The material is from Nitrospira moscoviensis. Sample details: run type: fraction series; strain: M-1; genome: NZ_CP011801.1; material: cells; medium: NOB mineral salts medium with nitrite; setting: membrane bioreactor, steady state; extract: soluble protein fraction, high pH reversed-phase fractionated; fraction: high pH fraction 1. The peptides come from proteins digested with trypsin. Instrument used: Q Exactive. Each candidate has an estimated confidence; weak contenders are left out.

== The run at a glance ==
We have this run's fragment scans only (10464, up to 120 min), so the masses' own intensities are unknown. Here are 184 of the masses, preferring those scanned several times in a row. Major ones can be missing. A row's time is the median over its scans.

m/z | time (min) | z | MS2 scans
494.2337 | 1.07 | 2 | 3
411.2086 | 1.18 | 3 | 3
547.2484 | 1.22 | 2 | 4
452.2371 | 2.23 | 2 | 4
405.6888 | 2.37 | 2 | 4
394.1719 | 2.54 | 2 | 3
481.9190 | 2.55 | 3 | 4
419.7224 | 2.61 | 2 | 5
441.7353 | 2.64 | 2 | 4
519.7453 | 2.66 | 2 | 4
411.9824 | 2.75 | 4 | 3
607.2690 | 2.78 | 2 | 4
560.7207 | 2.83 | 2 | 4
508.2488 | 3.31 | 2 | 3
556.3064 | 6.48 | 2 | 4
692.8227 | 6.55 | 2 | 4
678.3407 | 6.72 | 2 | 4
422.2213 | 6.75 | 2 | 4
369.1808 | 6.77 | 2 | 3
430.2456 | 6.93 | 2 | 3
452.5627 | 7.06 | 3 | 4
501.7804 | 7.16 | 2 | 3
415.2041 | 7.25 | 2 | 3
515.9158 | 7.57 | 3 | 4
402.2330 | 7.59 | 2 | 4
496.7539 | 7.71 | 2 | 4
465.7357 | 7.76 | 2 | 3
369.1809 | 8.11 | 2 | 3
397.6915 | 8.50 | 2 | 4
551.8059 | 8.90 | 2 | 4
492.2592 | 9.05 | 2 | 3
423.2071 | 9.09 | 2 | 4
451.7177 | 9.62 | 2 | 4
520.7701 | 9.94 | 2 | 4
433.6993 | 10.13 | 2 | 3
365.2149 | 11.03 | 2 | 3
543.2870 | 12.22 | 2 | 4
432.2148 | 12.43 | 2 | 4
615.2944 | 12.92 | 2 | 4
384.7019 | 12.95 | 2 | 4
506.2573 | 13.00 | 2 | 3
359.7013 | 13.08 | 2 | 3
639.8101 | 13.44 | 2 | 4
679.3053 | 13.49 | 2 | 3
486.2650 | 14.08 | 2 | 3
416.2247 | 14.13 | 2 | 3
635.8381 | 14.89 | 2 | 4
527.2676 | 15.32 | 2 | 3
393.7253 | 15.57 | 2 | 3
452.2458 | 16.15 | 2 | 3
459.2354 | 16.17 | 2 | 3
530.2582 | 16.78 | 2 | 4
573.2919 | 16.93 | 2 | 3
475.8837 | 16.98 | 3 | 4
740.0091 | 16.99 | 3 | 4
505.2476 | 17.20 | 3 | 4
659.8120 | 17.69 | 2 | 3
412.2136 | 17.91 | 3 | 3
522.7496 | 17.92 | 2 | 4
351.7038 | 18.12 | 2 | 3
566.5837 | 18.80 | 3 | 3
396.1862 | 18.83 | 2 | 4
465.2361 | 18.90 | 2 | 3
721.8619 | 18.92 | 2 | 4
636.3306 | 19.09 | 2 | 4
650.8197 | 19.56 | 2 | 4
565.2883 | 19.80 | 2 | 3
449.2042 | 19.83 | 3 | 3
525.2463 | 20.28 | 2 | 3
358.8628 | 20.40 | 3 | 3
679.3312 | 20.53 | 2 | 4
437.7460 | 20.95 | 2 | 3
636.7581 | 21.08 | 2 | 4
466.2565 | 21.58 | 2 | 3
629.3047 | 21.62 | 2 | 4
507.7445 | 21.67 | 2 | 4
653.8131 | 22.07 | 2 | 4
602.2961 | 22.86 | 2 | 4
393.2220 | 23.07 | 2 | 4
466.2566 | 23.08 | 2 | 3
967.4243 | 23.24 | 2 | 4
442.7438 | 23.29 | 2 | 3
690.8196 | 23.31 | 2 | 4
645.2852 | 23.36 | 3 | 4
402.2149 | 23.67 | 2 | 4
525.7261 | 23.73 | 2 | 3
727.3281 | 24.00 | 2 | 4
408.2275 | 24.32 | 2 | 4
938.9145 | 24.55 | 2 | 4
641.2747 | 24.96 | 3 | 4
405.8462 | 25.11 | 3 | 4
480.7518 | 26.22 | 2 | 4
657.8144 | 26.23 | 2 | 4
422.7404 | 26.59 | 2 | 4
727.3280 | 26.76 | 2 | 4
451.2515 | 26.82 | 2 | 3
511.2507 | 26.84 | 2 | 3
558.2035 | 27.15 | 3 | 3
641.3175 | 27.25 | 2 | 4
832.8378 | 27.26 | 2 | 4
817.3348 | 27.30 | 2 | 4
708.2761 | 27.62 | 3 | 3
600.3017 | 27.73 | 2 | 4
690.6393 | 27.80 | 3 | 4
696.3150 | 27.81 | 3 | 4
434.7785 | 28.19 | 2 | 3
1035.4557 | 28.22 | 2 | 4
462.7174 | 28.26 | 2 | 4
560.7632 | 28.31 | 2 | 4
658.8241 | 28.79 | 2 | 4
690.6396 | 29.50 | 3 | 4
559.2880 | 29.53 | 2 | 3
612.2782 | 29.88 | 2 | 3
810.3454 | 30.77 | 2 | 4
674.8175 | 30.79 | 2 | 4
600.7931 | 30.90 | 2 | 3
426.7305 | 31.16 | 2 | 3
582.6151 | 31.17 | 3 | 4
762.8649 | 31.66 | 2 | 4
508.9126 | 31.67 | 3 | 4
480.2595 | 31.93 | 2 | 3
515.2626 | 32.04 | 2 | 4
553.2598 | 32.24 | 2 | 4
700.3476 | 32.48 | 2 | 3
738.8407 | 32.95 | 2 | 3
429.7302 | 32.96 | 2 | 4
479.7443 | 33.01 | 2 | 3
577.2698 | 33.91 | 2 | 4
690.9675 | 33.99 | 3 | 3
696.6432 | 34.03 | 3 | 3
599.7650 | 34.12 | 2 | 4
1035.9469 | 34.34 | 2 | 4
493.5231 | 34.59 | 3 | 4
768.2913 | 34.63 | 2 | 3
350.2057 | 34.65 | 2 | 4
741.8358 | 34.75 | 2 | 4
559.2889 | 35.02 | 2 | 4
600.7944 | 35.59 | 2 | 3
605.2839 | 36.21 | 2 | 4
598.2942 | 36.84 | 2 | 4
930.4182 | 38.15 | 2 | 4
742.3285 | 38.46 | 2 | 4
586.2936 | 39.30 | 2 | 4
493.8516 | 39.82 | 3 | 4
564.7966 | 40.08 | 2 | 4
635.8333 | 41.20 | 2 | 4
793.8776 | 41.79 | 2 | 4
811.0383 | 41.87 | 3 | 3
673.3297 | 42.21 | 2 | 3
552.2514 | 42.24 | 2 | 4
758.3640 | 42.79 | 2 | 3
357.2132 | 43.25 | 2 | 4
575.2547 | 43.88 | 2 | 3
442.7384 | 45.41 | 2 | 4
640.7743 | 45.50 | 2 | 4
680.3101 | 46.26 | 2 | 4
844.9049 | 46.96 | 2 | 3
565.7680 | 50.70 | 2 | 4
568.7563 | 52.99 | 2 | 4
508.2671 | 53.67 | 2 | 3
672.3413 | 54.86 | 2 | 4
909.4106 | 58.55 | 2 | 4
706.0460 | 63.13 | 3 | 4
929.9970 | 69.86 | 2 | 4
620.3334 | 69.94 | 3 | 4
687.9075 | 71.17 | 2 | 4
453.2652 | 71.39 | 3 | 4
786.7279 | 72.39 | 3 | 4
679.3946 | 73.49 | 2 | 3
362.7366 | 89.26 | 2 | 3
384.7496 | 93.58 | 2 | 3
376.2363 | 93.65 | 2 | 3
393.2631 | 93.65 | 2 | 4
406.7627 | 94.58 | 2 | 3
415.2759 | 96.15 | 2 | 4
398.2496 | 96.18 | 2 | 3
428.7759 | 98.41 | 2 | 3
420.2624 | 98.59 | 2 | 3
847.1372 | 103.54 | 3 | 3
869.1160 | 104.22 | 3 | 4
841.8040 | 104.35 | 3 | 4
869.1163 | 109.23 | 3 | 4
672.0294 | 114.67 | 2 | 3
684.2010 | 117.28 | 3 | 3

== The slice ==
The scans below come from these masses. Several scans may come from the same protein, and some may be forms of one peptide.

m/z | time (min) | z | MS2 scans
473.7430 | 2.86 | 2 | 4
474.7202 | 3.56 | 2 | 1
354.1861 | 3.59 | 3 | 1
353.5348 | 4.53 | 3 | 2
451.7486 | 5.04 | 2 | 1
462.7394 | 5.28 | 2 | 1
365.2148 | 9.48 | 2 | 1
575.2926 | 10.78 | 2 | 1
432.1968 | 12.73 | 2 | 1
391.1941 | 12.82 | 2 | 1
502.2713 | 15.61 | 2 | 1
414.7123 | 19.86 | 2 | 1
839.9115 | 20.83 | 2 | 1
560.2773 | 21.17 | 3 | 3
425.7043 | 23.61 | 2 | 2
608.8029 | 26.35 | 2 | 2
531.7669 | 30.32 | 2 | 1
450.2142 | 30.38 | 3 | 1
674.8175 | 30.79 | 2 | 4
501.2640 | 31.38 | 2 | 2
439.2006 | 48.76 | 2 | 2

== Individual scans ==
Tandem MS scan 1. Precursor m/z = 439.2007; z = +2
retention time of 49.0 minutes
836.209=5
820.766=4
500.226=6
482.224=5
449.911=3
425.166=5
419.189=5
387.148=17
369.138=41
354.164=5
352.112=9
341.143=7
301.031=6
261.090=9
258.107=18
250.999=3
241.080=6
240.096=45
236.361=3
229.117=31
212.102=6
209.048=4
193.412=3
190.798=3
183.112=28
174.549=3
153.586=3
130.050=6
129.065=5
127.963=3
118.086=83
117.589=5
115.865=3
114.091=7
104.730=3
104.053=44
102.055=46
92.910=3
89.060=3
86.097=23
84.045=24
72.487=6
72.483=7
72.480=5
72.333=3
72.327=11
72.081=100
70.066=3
Fragment annotation:
72.081: imm(V)
84.045: imm(E-H2O)
86.097: imm(L/I)
102.055: a1
104.053: imm(M)
118.086: y1
229.117: y2-H2O
240.096: b2-H2O
241.080: b2-NH3
258.107: b2
261.090: internal-ME
369.138: b3-H2O
387.148: b3
482.224: b4-H2O
500.226: b4
Leading candidate: EQEIMEV, 0.85
Protein: Ribosome-recycling factor (frr, A0A0K2GB51)

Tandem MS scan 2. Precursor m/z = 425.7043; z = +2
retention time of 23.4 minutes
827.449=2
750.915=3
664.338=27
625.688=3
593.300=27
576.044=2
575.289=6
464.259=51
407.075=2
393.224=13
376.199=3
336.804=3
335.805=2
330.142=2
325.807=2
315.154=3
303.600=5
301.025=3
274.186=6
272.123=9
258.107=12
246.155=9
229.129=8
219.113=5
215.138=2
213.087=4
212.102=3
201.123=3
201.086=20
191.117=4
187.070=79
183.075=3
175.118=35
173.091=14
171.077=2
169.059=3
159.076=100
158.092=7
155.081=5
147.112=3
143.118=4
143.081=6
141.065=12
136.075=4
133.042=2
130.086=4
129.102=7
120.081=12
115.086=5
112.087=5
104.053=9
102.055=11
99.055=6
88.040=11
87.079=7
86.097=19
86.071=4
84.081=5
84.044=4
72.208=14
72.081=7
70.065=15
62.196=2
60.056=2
Fragment annotation:
84.044: imm(E-H2O)
88.040: a1
102.055: imm(E)
112.087: imm(R-NH3)
115.086: internal-AA-CO
120.081: imm(F)
143.081: internal-AA
158.092: y1-NH3
159.076: a2
169.059: b2-H2O
173.091: internal-AE-CO
175.118: y1
183.075: internal-AE-H2O
187.070: b2
191.117: internal-AF-CO
201.086: internal-AE
219.113: internal-AF
229.129: y2-NH3
246.155: y2
258.107: b3
272.123: internal-AAE
376.199: y3-NH3
393.224: y3
464.259: y4
575.289: y5-H2O
593.300: y5
664.338: y6
Leading candidate: DAAEAFAR, 0.99
Protein: aldehyde dehydrogenase (NAD(+)) (NITMOv2_4411, A0A0K2GIL8)

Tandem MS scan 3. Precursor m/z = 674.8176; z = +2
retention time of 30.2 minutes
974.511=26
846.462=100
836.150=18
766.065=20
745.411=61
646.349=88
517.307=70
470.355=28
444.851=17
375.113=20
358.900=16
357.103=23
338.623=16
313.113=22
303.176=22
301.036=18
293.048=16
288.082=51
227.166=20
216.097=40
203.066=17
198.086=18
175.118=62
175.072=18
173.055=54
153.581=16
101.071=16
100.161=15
Fragment annotation:
101.071: imm(Q)
173.055: b2
175.072: internal-DS-CO
175.118: y1
198.086: internal-SQ-H2O
203.066: internal-DS
216.097: internal-SQ
288.082: b3
303.176: y2
357.103: b4-H2O
375.113: b4
517.307: y4
646.349: y5
745.411: y6
846.462: y7
Leading candidate: DGDSQTVETLQR, 0.99
Protein: Outer membrane lipoprotein BamD-like domain-containing protein (NITMOv2_2231, A0A0K2GDF4)

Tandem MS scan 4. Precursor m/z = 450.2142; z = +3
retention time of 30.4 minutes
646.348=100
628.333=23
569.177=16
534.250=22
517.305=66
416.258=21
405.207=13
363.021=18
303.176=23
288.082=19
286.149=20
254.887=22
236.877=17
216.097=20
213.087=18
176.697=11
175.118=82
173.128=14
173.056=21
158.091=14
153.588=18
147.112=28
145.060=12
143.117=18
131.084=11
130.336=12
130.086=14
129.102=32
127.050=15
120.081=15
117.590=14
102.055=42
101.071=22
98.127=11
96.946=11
The same neutral mass as scan 3, at another charge and at about the same time. Shared peaks include scan 3's b2, b3, y1, y2, y4 and y5.
Fragment annotation:
101.071: imm(Q)
102.055: imm(E)
145.060: a2
158.091: y1-NH3
173.056: b2
175.118: y1
216.097: internal-SQ
286.149: y2-NH3
288.082: b3
303.176: y2
416.258: y3
517.305: y4
628.333: y5-H2O
646.348: y5
Leading candidate: DGDSQTVETLQR, 0.99
Protein: Outer membrane lipoprotein BamD-like domain-containing protein (NITMOv2_2231, A0A0K2GDF4)

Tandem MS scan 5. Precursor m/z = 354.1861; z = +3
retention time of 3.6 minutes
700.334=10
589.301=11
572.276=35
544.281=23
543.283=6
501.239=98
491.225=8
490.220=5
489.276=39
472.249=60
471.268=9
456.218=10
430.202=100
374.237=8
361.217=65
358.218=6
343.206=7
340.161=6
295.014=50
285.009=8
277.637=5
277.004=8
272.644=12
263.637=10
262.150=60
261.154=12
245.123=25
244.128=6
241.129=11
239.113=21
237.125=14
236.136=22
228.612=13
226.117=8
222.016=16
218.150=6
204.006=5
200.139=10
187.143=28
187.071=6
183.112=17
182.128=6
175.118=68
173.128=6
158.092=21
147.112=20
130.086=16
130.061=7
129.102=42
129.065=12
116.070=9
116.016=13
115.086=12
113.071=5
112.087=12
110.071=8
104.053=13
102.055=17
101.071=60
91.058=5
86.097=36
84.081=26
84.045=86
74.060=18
Fragment annotation:
74.060: a1
84.045: imm(Q-NH3)
101.071: imm(Q)
112.087: imm(R-NH3)
158.092: b3++
175.118: y1
187.071: internal-DA
236.136: y4-H2O++
241.129: b2-NH3
245.123: y2-NH3
262.150: y2
277.637: b6-H2O++
343.206: y3-H2O
361.217: y3
430.202: b4
471.268: y4-H2O
472.249: y4-NH3
489.276: y4
501.239: b5
543.283: y5-NH3
544.281: a6
572.276: b6
700.334: b7
Leading candidate: TRGDAAQVSR, 0.99
Protein: YhdP central domain-containing protein (NITMOv2_3250, A0A0K2GFA7)

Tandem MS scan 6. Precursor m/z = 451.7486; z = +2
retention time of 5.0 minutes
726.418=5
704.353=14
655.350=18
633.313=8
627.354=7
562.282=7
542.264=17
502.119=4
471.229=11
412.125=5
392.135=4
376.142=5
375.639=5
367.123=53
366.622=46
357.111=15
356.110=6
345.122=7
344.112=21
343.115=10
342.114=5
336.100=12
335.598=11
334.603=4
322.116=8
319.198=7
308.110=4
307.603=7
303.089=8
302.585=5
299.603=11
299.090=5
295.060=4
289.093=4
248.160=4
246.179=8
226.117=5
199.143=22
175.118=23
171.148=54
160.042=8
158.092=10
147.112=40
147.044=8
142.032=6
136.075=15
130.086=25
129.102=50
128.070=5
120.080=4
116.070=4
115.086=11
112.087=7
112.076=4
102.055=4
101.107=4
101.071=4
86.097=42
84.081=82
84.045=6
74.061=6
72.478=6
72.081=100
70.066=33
Fragment annotation:
72.081: imm(V)
74.061: imm(T)
84.081: imm(K-NH3)
101.107: imm(K)
129.102: y1-H2O
130.086: y1-NH3
147.112: y1
171.148: a2
199.143: b2
248.160: y2
319.198: y3
562.282: y6
633.313: y7
704.353: y8
Leading candidate: VVAAGADATK, 0.99
Protein: CBS domain-containing protein (NITMOv2_1775, A0A0K2GB69)

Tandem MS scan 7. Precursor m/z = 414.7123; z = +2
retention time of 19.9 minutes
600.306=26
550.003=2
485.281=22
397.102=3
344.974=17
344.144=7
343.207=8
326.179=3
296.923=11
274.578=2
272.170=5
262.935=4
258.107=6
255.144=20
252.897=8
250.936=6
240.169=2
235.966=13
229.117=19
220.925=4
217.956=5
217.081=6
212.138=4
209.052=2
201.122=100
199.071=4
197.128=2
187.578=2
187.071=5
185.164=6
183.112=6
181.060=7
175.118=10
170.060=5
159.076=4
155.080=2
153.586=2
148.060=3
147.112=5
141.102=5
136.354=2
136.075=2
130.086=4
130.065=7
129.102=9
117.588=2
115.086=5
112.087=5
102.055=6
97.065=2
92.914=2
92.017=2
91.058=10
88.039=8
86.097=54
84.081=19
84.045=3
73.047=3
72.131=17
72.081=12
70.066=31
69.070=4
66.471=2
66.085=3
Fragment annotation:
70.066: imm(P)
86.097: imm(L/I)
88.039: a1
112.087: imm(R-NH3)
159.076: internal-DA-CO
175.118: y1
187.071: internal-DA
201.122: a2
229.117: b2
255.144: y2-NH3
258.107: internal-DAA
272.170: y2
326.179: y3-NH3
343.207: y3
344.144: b3
485.281: y5
600.306: y6
Leading candidate: DLDAAAPR, 0.95
Protein: histidine kinase (NITMOv2_2894, A0A0K2GEB0)

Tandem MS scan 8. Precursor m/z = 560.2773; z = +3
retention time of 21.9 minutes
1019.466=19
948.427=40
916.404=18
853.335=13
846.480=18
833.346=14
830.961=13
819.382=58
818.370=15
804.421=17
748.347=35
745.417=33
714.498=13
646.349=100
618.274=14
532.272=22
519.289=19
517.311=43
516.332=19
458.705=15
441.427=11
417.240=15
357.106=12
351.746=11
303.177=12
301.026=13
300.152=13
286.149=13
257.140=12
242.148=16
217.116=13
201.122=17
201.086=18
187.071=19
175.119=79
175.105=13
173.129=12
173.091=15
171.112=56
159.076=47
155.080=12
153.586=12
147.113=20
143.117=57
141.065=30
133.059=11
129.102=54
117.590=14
Against scan 4, the neutral mass is about 330.19 Da heavier. Shared peaks include that scan's y1, y2, y4 and y5. Shifted by that mass: that scan's b3 to 618.274 (b6 here).
Fragment annotation:
175.105: a2
175.119: y1
286.149: y2-NH3
303.177: y2
458.705: b9-H2O++
517.311: y4
618.274: b6
646.349: y5
745.417: y6
846.480: y7
916.404: b9-H2O
Leading candidate: TTKDGDSQTVETLQR, 0.99
Protein: Outer membrane lipoprotein BamD-like domain-containing protein (NITMOv2_2231, A0A0K2GDF4)

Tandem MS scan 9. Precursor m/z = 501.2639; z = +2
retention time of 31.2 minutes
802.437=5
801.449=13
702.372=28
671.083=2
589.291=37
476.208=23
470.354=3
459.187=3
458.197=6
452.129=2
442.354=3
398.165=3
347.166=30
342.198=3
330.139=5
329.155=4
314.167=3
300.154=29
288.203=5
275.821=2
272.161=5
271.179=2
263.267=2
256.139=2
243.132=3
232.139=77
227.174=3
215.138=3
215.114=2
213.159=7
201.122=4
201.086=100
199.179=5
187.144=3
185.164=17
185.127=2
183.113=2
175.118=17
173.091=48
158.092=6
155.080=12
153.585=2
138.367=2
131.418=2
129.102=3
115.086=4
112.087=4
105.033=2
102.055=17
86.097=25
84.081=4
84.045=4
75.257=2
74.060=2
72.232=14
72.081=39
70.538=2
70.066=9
Fragment annotation:
72.081: imm(V)
84.045: imm(E-H2O)
86.097: imm(L/I)
102.055: imm(E)
112.087: imm(R-NH3)
158.092: y1-NH3
173.091: a2
175.118: y1
185.164: internal-VL-CO
199.179: internal-LL-CO
201.086: b2
213.159: internal-VL
215.114: y2-NH3
215.138: internal-LE-CO
227.174: internal-LL
232.139: y2
243.132: internal-LE
272.161: a3
300.154: b3
329.155: y3-H2O
330.139: y3-NH3
342.198: internal-EVL
347.166: y3
458.197: y4-H2O
476.208: y4
589.291: y5
702.372: y6
801.449: y7
Leading candidate: AEVLLEN(deam)GR, 0.99
Protein: YhdP central domain-containing protein (NITMOv2_3250, A0A0K2GFA7)

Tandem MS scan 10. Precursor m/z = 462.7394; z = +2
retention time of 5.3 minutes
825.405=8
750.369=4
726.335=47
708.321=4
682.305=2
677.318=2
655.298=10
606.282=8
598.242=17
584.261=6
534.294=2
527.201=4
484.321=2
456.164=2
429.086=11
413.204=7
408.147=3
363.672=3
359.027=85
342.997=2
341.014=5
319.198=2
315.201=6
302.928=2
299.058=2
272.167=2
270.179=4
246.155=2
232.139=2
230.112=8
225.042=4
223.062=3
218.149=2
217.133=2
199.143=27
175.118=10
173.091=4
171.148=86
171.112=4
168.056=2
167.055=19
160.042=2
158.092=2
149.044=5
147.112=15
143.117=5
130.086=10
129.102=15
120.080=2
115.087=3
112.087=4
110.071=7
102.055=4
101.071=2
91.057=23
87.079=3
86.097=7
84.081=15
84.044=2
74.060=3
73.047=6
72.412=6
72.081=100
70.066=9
Against scan 6, the neutral mass is about 21.98 Da heavier. Shared peaks include that scan's b2, y1 and y3. Moved by the same mass: that scan's y6 to 584.261, y7 to 655.298, y8 to 726.335.
Fragment annotation:
72.081: imm(V)
74.060: imm(T)
84.081: imm(K-NH3)
129.102: y1-H2O
130.086: y1-NH3
143.117: internal-VA-CO
147.112: y1
171.112: internal-VA
171.148: a2
173.091: internal-AT
199.143: b2
270.179: b3
319.198: y3
363.672: y8++
413.204: y9++
584.261: y6
606.282: b7
655.298: y7
677.318: b8
708.321: y8-H2O
726.335: y8
825.405: y9
Leading candidate: VVAAGADATK with a sodium ion in place of a proton (+21.982 Da) (unlocalised), 0.90
Protein: CBS domain-containing protein (NITMOv2_1775, A0A0K2GB69)

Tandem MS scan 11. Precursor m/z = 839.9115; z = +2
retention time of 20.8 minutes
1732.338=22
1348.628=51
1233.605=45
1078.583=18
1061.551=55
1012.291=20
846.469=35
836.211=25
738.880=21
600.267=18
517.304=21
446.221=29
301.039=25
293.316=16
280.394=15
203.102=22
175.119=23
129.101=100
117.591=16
The same neutral mass as scan 8, at another charge. Recurring here: that scan's y1, y4 and y7.
Fragment annotation:
175.119: y1
203.102: b2
446.221: b4
517.304: y4
600.267: b6-H2O
846.469: y7
1061.551: y9
1233.605: y11
1348.628: y12
Leading candidate: TTKDGDSQTVETLQR, 0.99
Protein: Outer membrane lipoprotein BamD-like domain-containing protein (NITMOv2_2231, A0A0K2GDF4)

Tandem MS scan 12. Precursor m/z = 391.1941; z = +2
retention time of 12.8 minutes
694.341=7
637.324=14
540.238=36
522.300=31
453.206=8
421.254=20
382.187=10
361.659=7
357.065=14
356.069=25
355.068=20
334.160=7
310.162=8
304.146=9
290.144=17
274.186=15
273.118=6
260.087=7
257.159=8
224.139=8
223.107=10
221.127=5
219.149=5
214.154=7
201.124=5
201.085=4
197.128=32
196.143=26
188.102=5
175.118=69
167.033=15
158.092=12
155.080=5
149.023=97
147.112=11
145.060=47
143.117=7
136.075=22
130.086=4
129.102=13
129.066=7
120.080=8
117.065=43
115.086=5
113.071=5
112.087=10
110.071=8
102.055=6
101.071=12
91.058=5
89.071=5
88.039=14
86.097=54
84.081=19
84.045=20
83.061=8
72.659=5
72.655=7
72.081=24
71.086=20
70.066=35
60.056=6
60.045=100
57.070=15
Fragment annotation:
60.045: a1
72.081: imm(V)
88.039: imm(D)
112.087: imm(R-NH3)
117.065: a2
120.080: imm(F)
145.060: b2
158.092: y1-NH3
175.118: y1
257.159: y2-NH3
260.087: b3
274.186: y2
310.162: y5-H2O++
382.187: p-H2O++
421.254: y3
522.300: y4
637.324: y5
694.341: y6
Leading candidate: SGDTFVR, 0.99
Protein: Porphobilinogen deaminase (hemC, A0A0K2GB73)

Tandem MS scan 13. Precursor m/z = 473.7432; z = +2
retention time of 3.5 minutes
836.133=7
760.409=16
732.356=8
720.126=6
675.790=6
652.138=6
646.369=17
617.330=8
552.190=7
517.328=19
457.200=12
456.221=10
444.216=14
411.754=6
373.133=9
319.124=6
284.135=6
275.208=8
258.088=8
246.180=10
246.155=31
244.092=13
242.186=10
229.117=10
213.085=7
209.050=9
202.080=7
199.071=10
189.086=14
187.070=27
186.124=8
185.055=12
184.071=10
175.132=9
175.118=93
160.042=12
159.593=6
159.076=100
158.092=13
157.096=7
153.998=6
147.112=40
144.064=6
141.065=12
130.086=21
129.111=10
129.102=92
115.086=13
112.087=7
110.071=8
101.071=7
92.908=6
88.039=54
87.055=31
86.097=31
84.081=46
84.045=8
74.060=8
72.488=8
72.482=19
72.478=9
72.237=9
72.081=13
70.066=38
Fragment annotation:
84.045: imm(E-H2O)
84.081: imm(K-NH3)
86.097: imm(L/I)
87.055: imm(N)
88.039: a1
129.102: y1-H2O
130.086: y1-NH3
147.112: y1
159.076: a2
187.070: b2
275.208: y2
373.133: internal-NEE
517.328: y4
646.369: y5
760.409: y6
Leading candidate: DANEELKK, 0.98
Protein: Ribosome-recycling factor (frr, A0A0K2GB51)

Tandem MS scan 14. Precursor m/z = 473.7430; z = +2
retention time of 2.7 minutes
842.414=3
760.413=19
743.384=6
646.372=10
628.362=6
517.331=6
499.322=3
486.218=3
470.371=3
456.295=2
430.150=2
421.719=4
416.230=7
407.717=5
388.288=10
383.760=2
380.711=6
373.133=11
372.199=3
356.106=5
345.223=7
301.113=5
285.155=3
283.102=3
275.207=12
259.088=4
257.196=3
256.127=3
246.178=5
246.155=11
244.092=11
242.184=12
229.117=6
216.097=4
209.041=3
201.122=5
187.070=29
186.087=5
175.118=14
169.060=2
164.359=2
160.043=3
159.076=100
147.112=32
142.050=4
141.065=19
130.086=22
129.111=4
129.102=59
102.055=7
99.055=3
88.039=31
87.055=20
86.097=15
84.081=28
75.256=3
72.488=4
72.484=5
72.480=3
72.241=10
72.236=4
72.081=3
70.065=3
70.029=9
The same precursor as scan 13. Shared peaks include scan 13's b2, y1, y2, y4, y5 and y6.
Fragment annotation:
84.081: imm(K-NH3)
86.097: imm(L/I)
87.055: imm(N)
88.039: a1
102.055: imm(E)
129.102: y1-H2O
130.086: y1-NH3
147.112: y1
159.076: a2
169.060: b2-H2O
186.087: internal-AN
187.070: b2
216.097: internal-NE-CO
242.184: internal-LK
244.092: internal-NE
257.196: y2-H2O
259.088: internal-EE
275.207: y2
283.102: b3-H2O
301.113: b3
372.199: y6-NH3++
373.133: internal-NEE
380.711: y6++
388.288: y3
407.717: y7-NH3++
416.230: y7++
430.150: b4
486.218: internal-NEEL
499.322: y4-H2O
517.331: y4
628.362: y5-H2O
646.372: y5
743.384: y6-NH3
760.413: y6
Leading candidate: DANEELKK, 0.99
Protein: Ribosome-recycling factor (frr, A0A0K2GB51)

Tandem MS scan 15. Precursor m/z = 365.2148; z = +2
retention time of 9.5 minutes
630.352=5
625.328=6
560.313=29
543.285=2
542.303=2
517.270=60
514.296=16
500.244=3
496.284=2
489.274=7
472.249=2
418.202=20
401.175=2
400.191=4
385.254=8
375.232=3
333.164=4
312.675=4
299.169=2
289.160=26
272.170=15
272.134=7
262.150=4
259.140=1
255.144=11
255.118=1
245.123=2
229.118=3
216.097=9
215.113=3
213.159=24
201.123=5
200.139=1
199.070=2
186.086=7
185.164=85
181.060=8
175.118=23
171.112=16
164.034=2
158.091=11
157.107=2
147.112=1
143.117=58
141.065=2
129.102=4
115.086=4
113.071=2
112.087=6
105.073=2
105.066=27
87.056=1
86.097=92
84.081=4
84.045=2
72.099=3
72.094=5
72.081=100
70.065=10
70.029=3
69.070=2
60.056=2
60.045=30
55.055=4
Fragment annotation:
72.081: imm(V)
84.045: imm(E-H2O)
86.097: imm(L/I)
112.087: imm(R-NH3)
157.107: y1-H2O
158.091: y1-NH3
175.118: y1
185.164: a2
201.123: internal-VE-CO
213.159: b2
215.113: y2-NH3
229.118: internal-VE
259.140: y5++
272.134: y3-NH3
289.160: y3
400.191: y4-H2O
401.175: y4-NH3
418.202: y4
500.244: y5-NH3
517.270: y5
630.352: y6
Leading candidate: VIVEGGR, 0.98
Protein: Putative oxidoreductase (NITMOv2_0018, A0A0K2G7A5)

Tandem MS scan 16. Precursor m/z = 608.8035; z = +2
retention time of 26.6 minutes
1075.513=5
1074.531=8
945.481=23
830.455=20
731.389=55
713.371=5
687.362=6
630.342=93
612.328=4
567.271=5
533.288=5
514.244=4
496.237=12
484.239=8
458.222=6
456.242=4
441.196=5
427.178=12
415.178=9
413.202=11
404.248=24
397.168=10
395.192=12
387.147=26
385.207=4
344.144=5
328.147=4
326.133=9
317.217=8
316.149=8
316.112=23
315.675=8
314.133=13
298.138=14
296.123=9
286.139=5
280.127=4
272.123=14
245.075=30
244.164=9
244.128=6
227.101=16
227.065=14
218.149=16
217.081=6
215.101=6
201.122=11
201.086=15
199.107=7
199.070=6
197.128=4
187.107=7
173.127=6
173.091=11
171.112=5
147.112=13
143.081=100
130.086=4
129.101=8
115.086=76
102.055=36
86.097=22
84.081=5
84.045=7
Fragment annotation:
84.045: imm(E-H2O)
84.081: imm(K-NH3)
102.055: imm(E)
115.086: a2
129.101: y1-H2O
130.086: y1-NH3
143.081: b2
147.112: y1
171.112: internal-VA
173.091: internal-AE-CO
187.107: internal-SV
199.070: internal-ES-H2O
199.107: internal-TP
201.086: internal-AE
201.122: y2-NH3
215.101: internal-DV
217.081: internal-ES
218.149: y2
227.065: internal-ED-H2O
227.101: internal-PE
244.128: a3
245.075: internal-ED
272.123: b3
296.123: internal-PES-H2O
298.138: internal-DVT-H2O
314.133: internal-PES
315.675: y6++
316.112: internal-AED
316.149: internal-DVT
317.217: y3
326.133: internal-EDV-H2O
328.147: internal-TPE
344.144: internal-EDV
387.147: b4
404.248: y4
413.202: internal-DVTP
415.178: internal-AEDV
484.239: internal-PESVA
533.288: y5
612.328: y6-H2O
630.342: y6
731.389: y7
830.455: y8
945.481: y9
1074.531: y10
Leading candidate: AAEDVTPESVAK, 0.99
Protein: Putative Lipoprotein, TraT related (NITMOv2_4832, A0A0K2GJR9)

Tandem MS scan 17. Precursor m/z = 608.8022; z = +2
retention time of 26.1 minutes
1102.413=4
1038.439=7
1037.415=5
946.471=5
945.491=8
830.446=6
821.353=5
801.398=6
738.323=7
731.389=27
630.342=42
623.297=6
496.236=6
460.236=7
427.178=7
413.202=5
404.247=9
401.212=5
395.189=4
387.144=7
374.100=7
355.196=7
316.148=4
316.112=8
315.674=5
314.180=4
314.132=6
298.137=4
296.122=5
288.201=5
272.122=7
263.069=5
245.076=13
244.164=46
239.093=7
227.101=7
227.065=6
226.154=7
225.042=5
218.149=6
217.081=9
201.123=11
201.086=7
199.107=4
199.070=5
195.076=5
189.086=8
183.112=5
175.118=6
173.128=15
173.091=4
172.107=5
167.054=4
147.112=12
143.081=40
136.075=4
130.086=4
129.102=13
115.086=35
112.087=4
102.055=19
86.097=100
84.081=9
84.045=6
Same precursor as scan 16 and at about the same time. Recurring here: that scan's b4, y1, y2, y4, y6, y6++, y7 and y9.
Fragment annotation:
84.045: imm(E-H2O)
84.081: imm(K-NH3)
102.055: imm(E)
115.086: a2
129.102: y1-H2O
130.086: y1-NH3
143.081: b2
147.112: y1
201.123: y2-NH3
218.149: y2
272.122: b3
296.122: internal-PES-H2O
298.137: internal-DVT-H2O
314.132: internal-PES
315.674: y6++
316.112: internal-AED
316.148: internal-DVT
387.144: b4
404.247: y4
413.202: internal-DVTP
630.342: y6
731.389: y7
945.491: y9
Leading candidate: AAEDVTPESVAK, 0.99
Protein: Putative Lipoprotein, TraT related (NITMOv2_4832, A0A0K2GJR9)

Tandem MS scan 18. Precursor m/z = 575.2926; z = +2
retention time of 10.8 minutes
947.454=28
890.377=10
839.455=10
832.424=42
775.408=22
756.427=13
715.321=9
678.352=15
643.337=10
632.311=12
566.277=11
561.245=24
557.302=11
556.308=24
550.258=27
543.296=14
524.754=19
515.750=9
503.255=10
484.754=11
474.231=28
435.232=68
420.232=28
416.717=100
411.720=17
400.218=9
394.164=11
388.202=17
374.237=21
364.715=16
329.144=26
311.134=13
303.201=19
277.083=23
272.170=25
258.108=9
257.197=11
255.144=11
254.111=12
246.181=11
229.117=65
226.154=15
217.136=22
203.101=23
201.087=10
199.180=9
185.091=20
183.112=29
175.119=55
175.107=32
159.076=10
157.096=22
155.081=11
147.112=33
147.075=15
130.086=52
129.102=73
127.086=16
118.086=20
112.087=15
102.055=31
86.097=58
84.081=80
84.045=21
Fragment annotation:
84.045: imm(E-H2O)
84.081: imm(K-NH3)
86.097: imm(L/I)
102.055: imm(E)
118.086: y1
229.117: y2-H2O
257.197: b2
394.164: y3
543.296: p-CH4SO++
643.337: b5
756.427: b6
Leading candidate: KKEQEIM(ox)EV, 0.65
Protein: Ribosome-recycling factor (frr, A0A0K2GB51), if the peptide is right
Looks chimeric with: TTDGPKDYPR/2 at m/z 575.28, with y1 175.119, b2 203.101, y2 272.170, y3 435.232, y4 550.258, y5 678.352, b7 715.321, y6 775.408, y8 947.454

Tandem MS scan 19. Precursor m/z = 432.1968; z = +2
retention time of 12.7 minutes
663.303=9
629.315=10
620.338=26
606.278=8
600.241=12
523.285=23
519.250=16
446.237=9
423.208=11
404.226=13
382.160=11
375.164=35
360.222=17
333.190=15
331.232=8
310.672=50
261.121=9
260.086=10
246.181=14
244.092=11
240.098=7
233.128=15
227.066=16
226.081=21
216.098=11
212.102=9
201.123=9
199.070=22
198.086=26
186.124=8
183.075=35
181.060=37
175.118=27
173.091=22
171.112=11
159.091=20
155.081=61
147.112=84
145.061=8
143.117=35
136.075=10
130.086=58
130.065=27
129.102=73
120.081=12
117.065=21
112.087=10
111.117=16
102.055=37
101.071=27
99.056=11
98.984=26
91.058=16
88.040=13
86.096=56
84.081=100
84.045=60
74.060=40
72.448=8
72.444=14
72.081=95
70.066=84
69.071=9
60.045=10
Fragment annotation:
60.045: imm(S)
84.045: imm(E-H2O)
84.081: imm(K-NH3)
88.040: imm(D)
102.055: a1
129.102: y1-H2O
130.086: y1-NH3
147.112: y1
159.091: imm(W)
173.091: a2
183.075: b2-H2O
240.098: b3-H2O
333.190: y2
404.226: y3
519.250: y4
606.278: y5
663.303: y6
Leading candidate: EAGSDAWK, 0.98
Protein: aldehyde dehydrogenase (NAD(+)) (NITMOv2_4411, A0A0K2GIL8)

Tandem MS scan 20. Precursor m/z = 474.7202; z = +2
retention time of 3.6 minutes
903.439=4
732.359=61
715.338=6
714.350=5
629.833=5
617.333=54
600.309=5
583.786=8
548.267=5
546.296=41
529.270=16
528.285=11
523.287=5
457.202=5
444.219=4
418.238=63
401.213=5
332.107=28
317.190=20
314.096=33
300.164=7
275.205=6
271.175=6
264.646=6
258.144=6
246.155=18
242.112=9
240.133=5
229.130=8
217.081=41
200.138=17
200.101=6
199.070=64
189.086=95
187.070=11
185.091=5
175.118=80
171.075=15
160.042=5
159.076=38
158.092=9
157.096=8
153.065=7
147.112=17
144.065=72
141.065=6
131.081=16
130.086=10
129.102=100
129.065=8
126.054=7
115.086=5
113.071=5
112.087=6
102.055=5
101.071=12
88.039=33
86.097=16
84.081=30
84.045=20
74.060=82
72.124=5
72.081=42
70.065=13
Fragment annotation:
74.060: imm(T)
84.045: imm(Q-NH3)
88.039: a1
101.071: imm(Q)
112.087: imm(R-NH3)
158.092: y1-NH3
159.076: internal-DA-CO
175.118: y1
187.070: internal-DA
189.086: a2
199.070: b2-H2O
200.101: internal-AQ
217.081: b2
229.130: y2-NH3
246.155: y2
264.646: y5-H2O++
300.164: y3-NH3
314.096: b3-H2O
317.190: y3
332.107: b3
401.213: y4-NH3
418.238: y4
528.285: y5-H2O
529.270: y5-NH3
546.296: y5
600.309: y6-NH3
617.333: y6
714.350: y7-H2O
715.338: y7-NH3
732.359: y7
Leading candidate: DTDAQTAAR, 0.99
Protein: CBS domain-containing protein (NITMOv2_1775, A0A0K2GB69)

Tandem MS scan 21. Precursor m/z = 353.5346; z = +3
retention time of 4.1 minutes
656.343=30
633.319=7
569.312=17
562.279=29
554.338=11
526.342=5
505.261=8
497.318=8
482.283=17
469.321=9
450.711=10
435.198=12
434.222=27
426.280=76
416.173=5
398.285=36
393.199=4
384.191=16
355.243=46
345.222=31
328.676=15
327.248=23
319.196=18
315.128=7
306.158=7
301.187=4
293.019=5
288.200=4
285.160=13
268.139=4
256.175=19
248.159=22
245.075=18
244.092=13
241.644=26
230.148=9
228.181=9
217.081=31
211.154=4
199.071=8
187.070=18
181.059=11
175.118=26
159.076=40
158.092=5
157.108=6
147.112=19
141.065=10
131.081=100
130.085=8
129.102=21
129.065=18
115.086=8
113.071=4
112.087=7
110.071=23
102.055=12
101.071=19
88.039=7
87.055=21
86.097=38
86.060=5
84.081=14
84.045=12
Relative to scan 6, the neutral mass is about 156.10 Da heavier. Shared peaks include scan 6's y1, y2, y3, y6 and y7. Shifted by that mass: that scan's b2 to 355.243 (b3 here).
Fragment annotation:
84.081: imm(K-NH3)
88.039: imm(D)
112.087: imm(R-NH3)
129.102: y1-H2O
130.085: y1-NH3
147.112: y1
228.181: a2
230.148: y2-H2O
244.092: internal-GAD
248.159: y2
256.175: b2
301.187: y3-H2O
315.128: internal-AGAD
319.196: y3
327.248: a3
355.243: b3
398.285: a4
426.280: b4
434.222: y4
469.321: a5
497.318: b5
505.261: y5
526.342: a6
554.338: b6
562.279: y6
633.319: y7
Leading candidate: RVVAAGADATK, 0.99
Protein: CBS domain-containing protein (NITMOv2_1775, A0A0K2GB69)

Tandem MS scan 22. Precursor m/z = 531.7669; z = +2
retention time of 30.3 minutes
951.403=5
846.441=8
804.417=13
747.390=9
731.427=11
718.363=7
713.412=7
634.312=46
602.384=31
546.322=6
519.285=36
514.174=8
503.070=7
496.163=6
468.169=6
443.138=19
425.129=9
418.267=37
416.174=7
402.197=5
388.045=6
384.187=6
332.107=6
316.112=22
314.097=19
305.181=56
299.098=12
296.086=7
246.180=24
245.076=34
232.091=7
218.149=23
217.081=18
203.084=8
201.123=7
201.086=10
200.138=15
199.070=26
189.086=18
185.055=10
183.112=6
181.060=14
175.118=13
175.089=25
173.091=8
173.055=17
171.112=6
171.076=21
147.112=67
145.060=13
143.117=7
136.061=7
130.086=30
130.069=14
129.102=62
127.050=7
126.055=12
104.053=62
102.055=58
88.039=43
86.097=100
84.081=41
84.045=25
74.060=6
Fragment annotation:
84.045: imm(E-H2O)
84.081: imm(K-NH3)
86.097: imm(L/I)
88.039: imm(D)
102.055: a1
129.102: y1-H2O
130.086: y1-NH3
147.112: y1
173.091: internal-EA-CO
189.086: a2
199.070: b2-H2O
200.138: y2-H2O
201.086: internal-EA
201.123: y2-NH3
217.081: b2
218.149: y2
245.076: internal-DE
305.181: y3
314.097: b3-H2O
316.112: internal-DEA
332.107: b3
418.267: y4
443.138: b4-H2O
514.174: b5-H2O
602.384: y6
713.412: y7-H2O
731.427: y7
Leading candidate: ESDEALLSAK, 0.99
Protein: YhdP central domain-containing protein (NITMOv2_3250, A0A0K2GFA7)

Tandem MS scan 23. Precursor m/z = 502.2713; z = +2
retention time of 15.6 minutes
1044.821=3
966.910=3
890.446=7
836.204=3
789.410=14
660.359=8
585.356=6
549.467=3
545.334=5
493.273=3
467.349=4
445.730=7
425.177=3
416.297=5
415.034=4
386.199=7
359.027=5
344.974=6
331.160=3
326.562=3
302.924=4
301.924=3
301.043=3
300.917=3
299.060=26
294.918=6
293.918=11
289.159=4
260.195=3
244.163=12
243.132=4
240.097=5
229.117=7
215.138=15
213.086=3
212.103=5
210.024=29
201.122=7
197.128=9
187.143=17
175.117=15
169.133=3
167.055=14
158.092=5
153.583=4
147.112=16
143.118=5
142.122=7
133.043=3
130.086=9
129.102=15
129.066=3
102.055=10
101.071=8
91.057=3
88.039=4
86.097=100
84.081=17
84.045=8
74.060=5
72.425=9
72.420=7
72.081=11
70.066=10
Fragment annotation:
74.060: imm(T)
84.045: imm(E-H2O)
84.081: imm(K-NH3)
86.097: imm(L/I)
88.039: imm(D)
102.055: imm(E)
129.102: y1-H2O
130.086: y1-NH3
147.112: y1
187.143: a2
197.128: b2-H2O
215.138: b2
386.199: y6-H2O++
416.297: y3
445.730: y7++
493.273: p-H2O++
545.334: y4
660.359: y5
789.410: y6
890.446: y7
Leading candidate: LTEDELRK, 0.99
Protein: Ribosome-recycling factor (frr, A0A0K2GB51)

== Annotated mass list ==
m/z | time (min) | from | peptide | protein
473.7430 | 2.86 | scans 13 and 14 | DANEELKK | frr
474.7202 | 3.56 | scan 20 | DTDAQTAAR | CBS domain-containing protein (A0A0K2GB69)
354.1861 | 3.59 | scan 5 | TRGDAAQVSR | YhdP central domain-containing protein (A0A0K2GFA7)
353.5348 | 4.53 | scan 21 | RVVAAGADATK | CBS domain-containing protein (A0A0K2GB69)
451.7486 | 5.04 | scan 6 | VVAAGADATK | CBS domain-containing protein (A0A0K2GB69)
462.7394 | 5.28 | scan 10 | VVAAGADATK with a sodium ion in place of a proton (+21.982 Da); the site is not settled | CBS domain-containing protein (A0A0K2GB69)
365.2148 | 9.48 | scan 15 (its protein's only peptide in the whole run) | VIVEGGR | Putative oxidoreductase (A0A0K2G7A5) (rests on one peptide)
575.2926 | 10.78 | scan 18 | KKEQEIM(ox)EV (uncertain) | frr, if the peptide is right
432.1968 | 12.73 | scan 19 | EAGSDAWK | aldehyde dehydrogenase (NAD(+)) (A0A0K2GIL8)
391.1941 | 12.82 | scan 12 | SGDTFVR | hemC
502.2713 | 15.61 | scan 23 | LTEDELRK | frr
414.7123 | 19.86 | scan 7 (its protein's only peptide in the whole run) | DLDAAAPR | histidine kinase (A0A0K2GEB0) (rests on one peptide)
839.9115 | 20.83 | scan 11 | TTKDGDSQTVETLQR | Outer membrane lipoprotein BamD-like domain-containing protein (A0A0K2GDF4)
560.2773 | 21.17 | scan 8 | TTKDGDSQTVETLQR | Outer membrane lipoprotein BamD-like domain-containing protein (A0A0K2GDF4)
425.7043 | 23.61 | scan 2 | DAAEAFAR | aldehyde dehydrogenase (NAD(+)) (A0A0K2GIL8)
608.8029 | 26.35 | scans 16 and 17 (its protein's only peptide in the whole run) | AAEDVTPESVAK | Putative Lipoprotein, TraT related (A0A0K2GJR9) (rests on one peptide)
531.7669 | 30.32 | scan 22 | ESDEALLSAK | YhdP central domain-containing protein (A0A0K2GFA7)
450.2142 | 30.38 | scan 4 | DGDSQTVETLQR | Outer membrane lipoprotein BamD-like domain-containing protein (A0A0K2GDF4)
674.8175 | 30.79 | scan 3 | DGDSQTVETLQR | Outer membrane lipoprotein BamD-like domain-containing protein (A0A0K2GDF4)
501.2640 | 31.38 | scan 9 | AEVLLEN(deam)GR | YhdP central domain-containing protein (A0A0K2GFA7)
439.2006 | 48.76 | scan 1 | EQEIMEV | frr

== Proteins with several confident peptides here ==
- Scans 1, 13, 14 and 23: 3 peptides of Ribosome-recycling factor (frr, A0A0K2GB51). These scans cover residues 136-143, 150-157 and 181-187 of its 187 residues. Scan 18 may belong here too.
- Scans 2 and 19: 2 peptides of aldehyde dehydrogenase (NAD(+)) (NITMOv2_4411, A0A0K2GIL8). These scans cover residues 63-70 and 475-482 of its 508 residues.
- Scans 3, 4, 8 and 11: 2 peptides of Outer membrane lipoprotein BamD-like domain-containing protein (NITMOv2_2231, A0A0K2GDF4). These scans cover residues 159-173 of its 254 residues.
- Scans 5, 9 and 22: 3 peptides of YhdP central domain-containing protein (NITMOv2_3250, A0A0K2GFA7). These scans cover residues 76-85, 566-575 and 931-939 of its 1119 residues.
- Scans 6, 10, 20 and 21: 3 peptides of CBS domain-containing protein (NITMOv2_1775, A0A0K2GB69). These scans cover residues 20-28 and 58-68 of its 130 residues.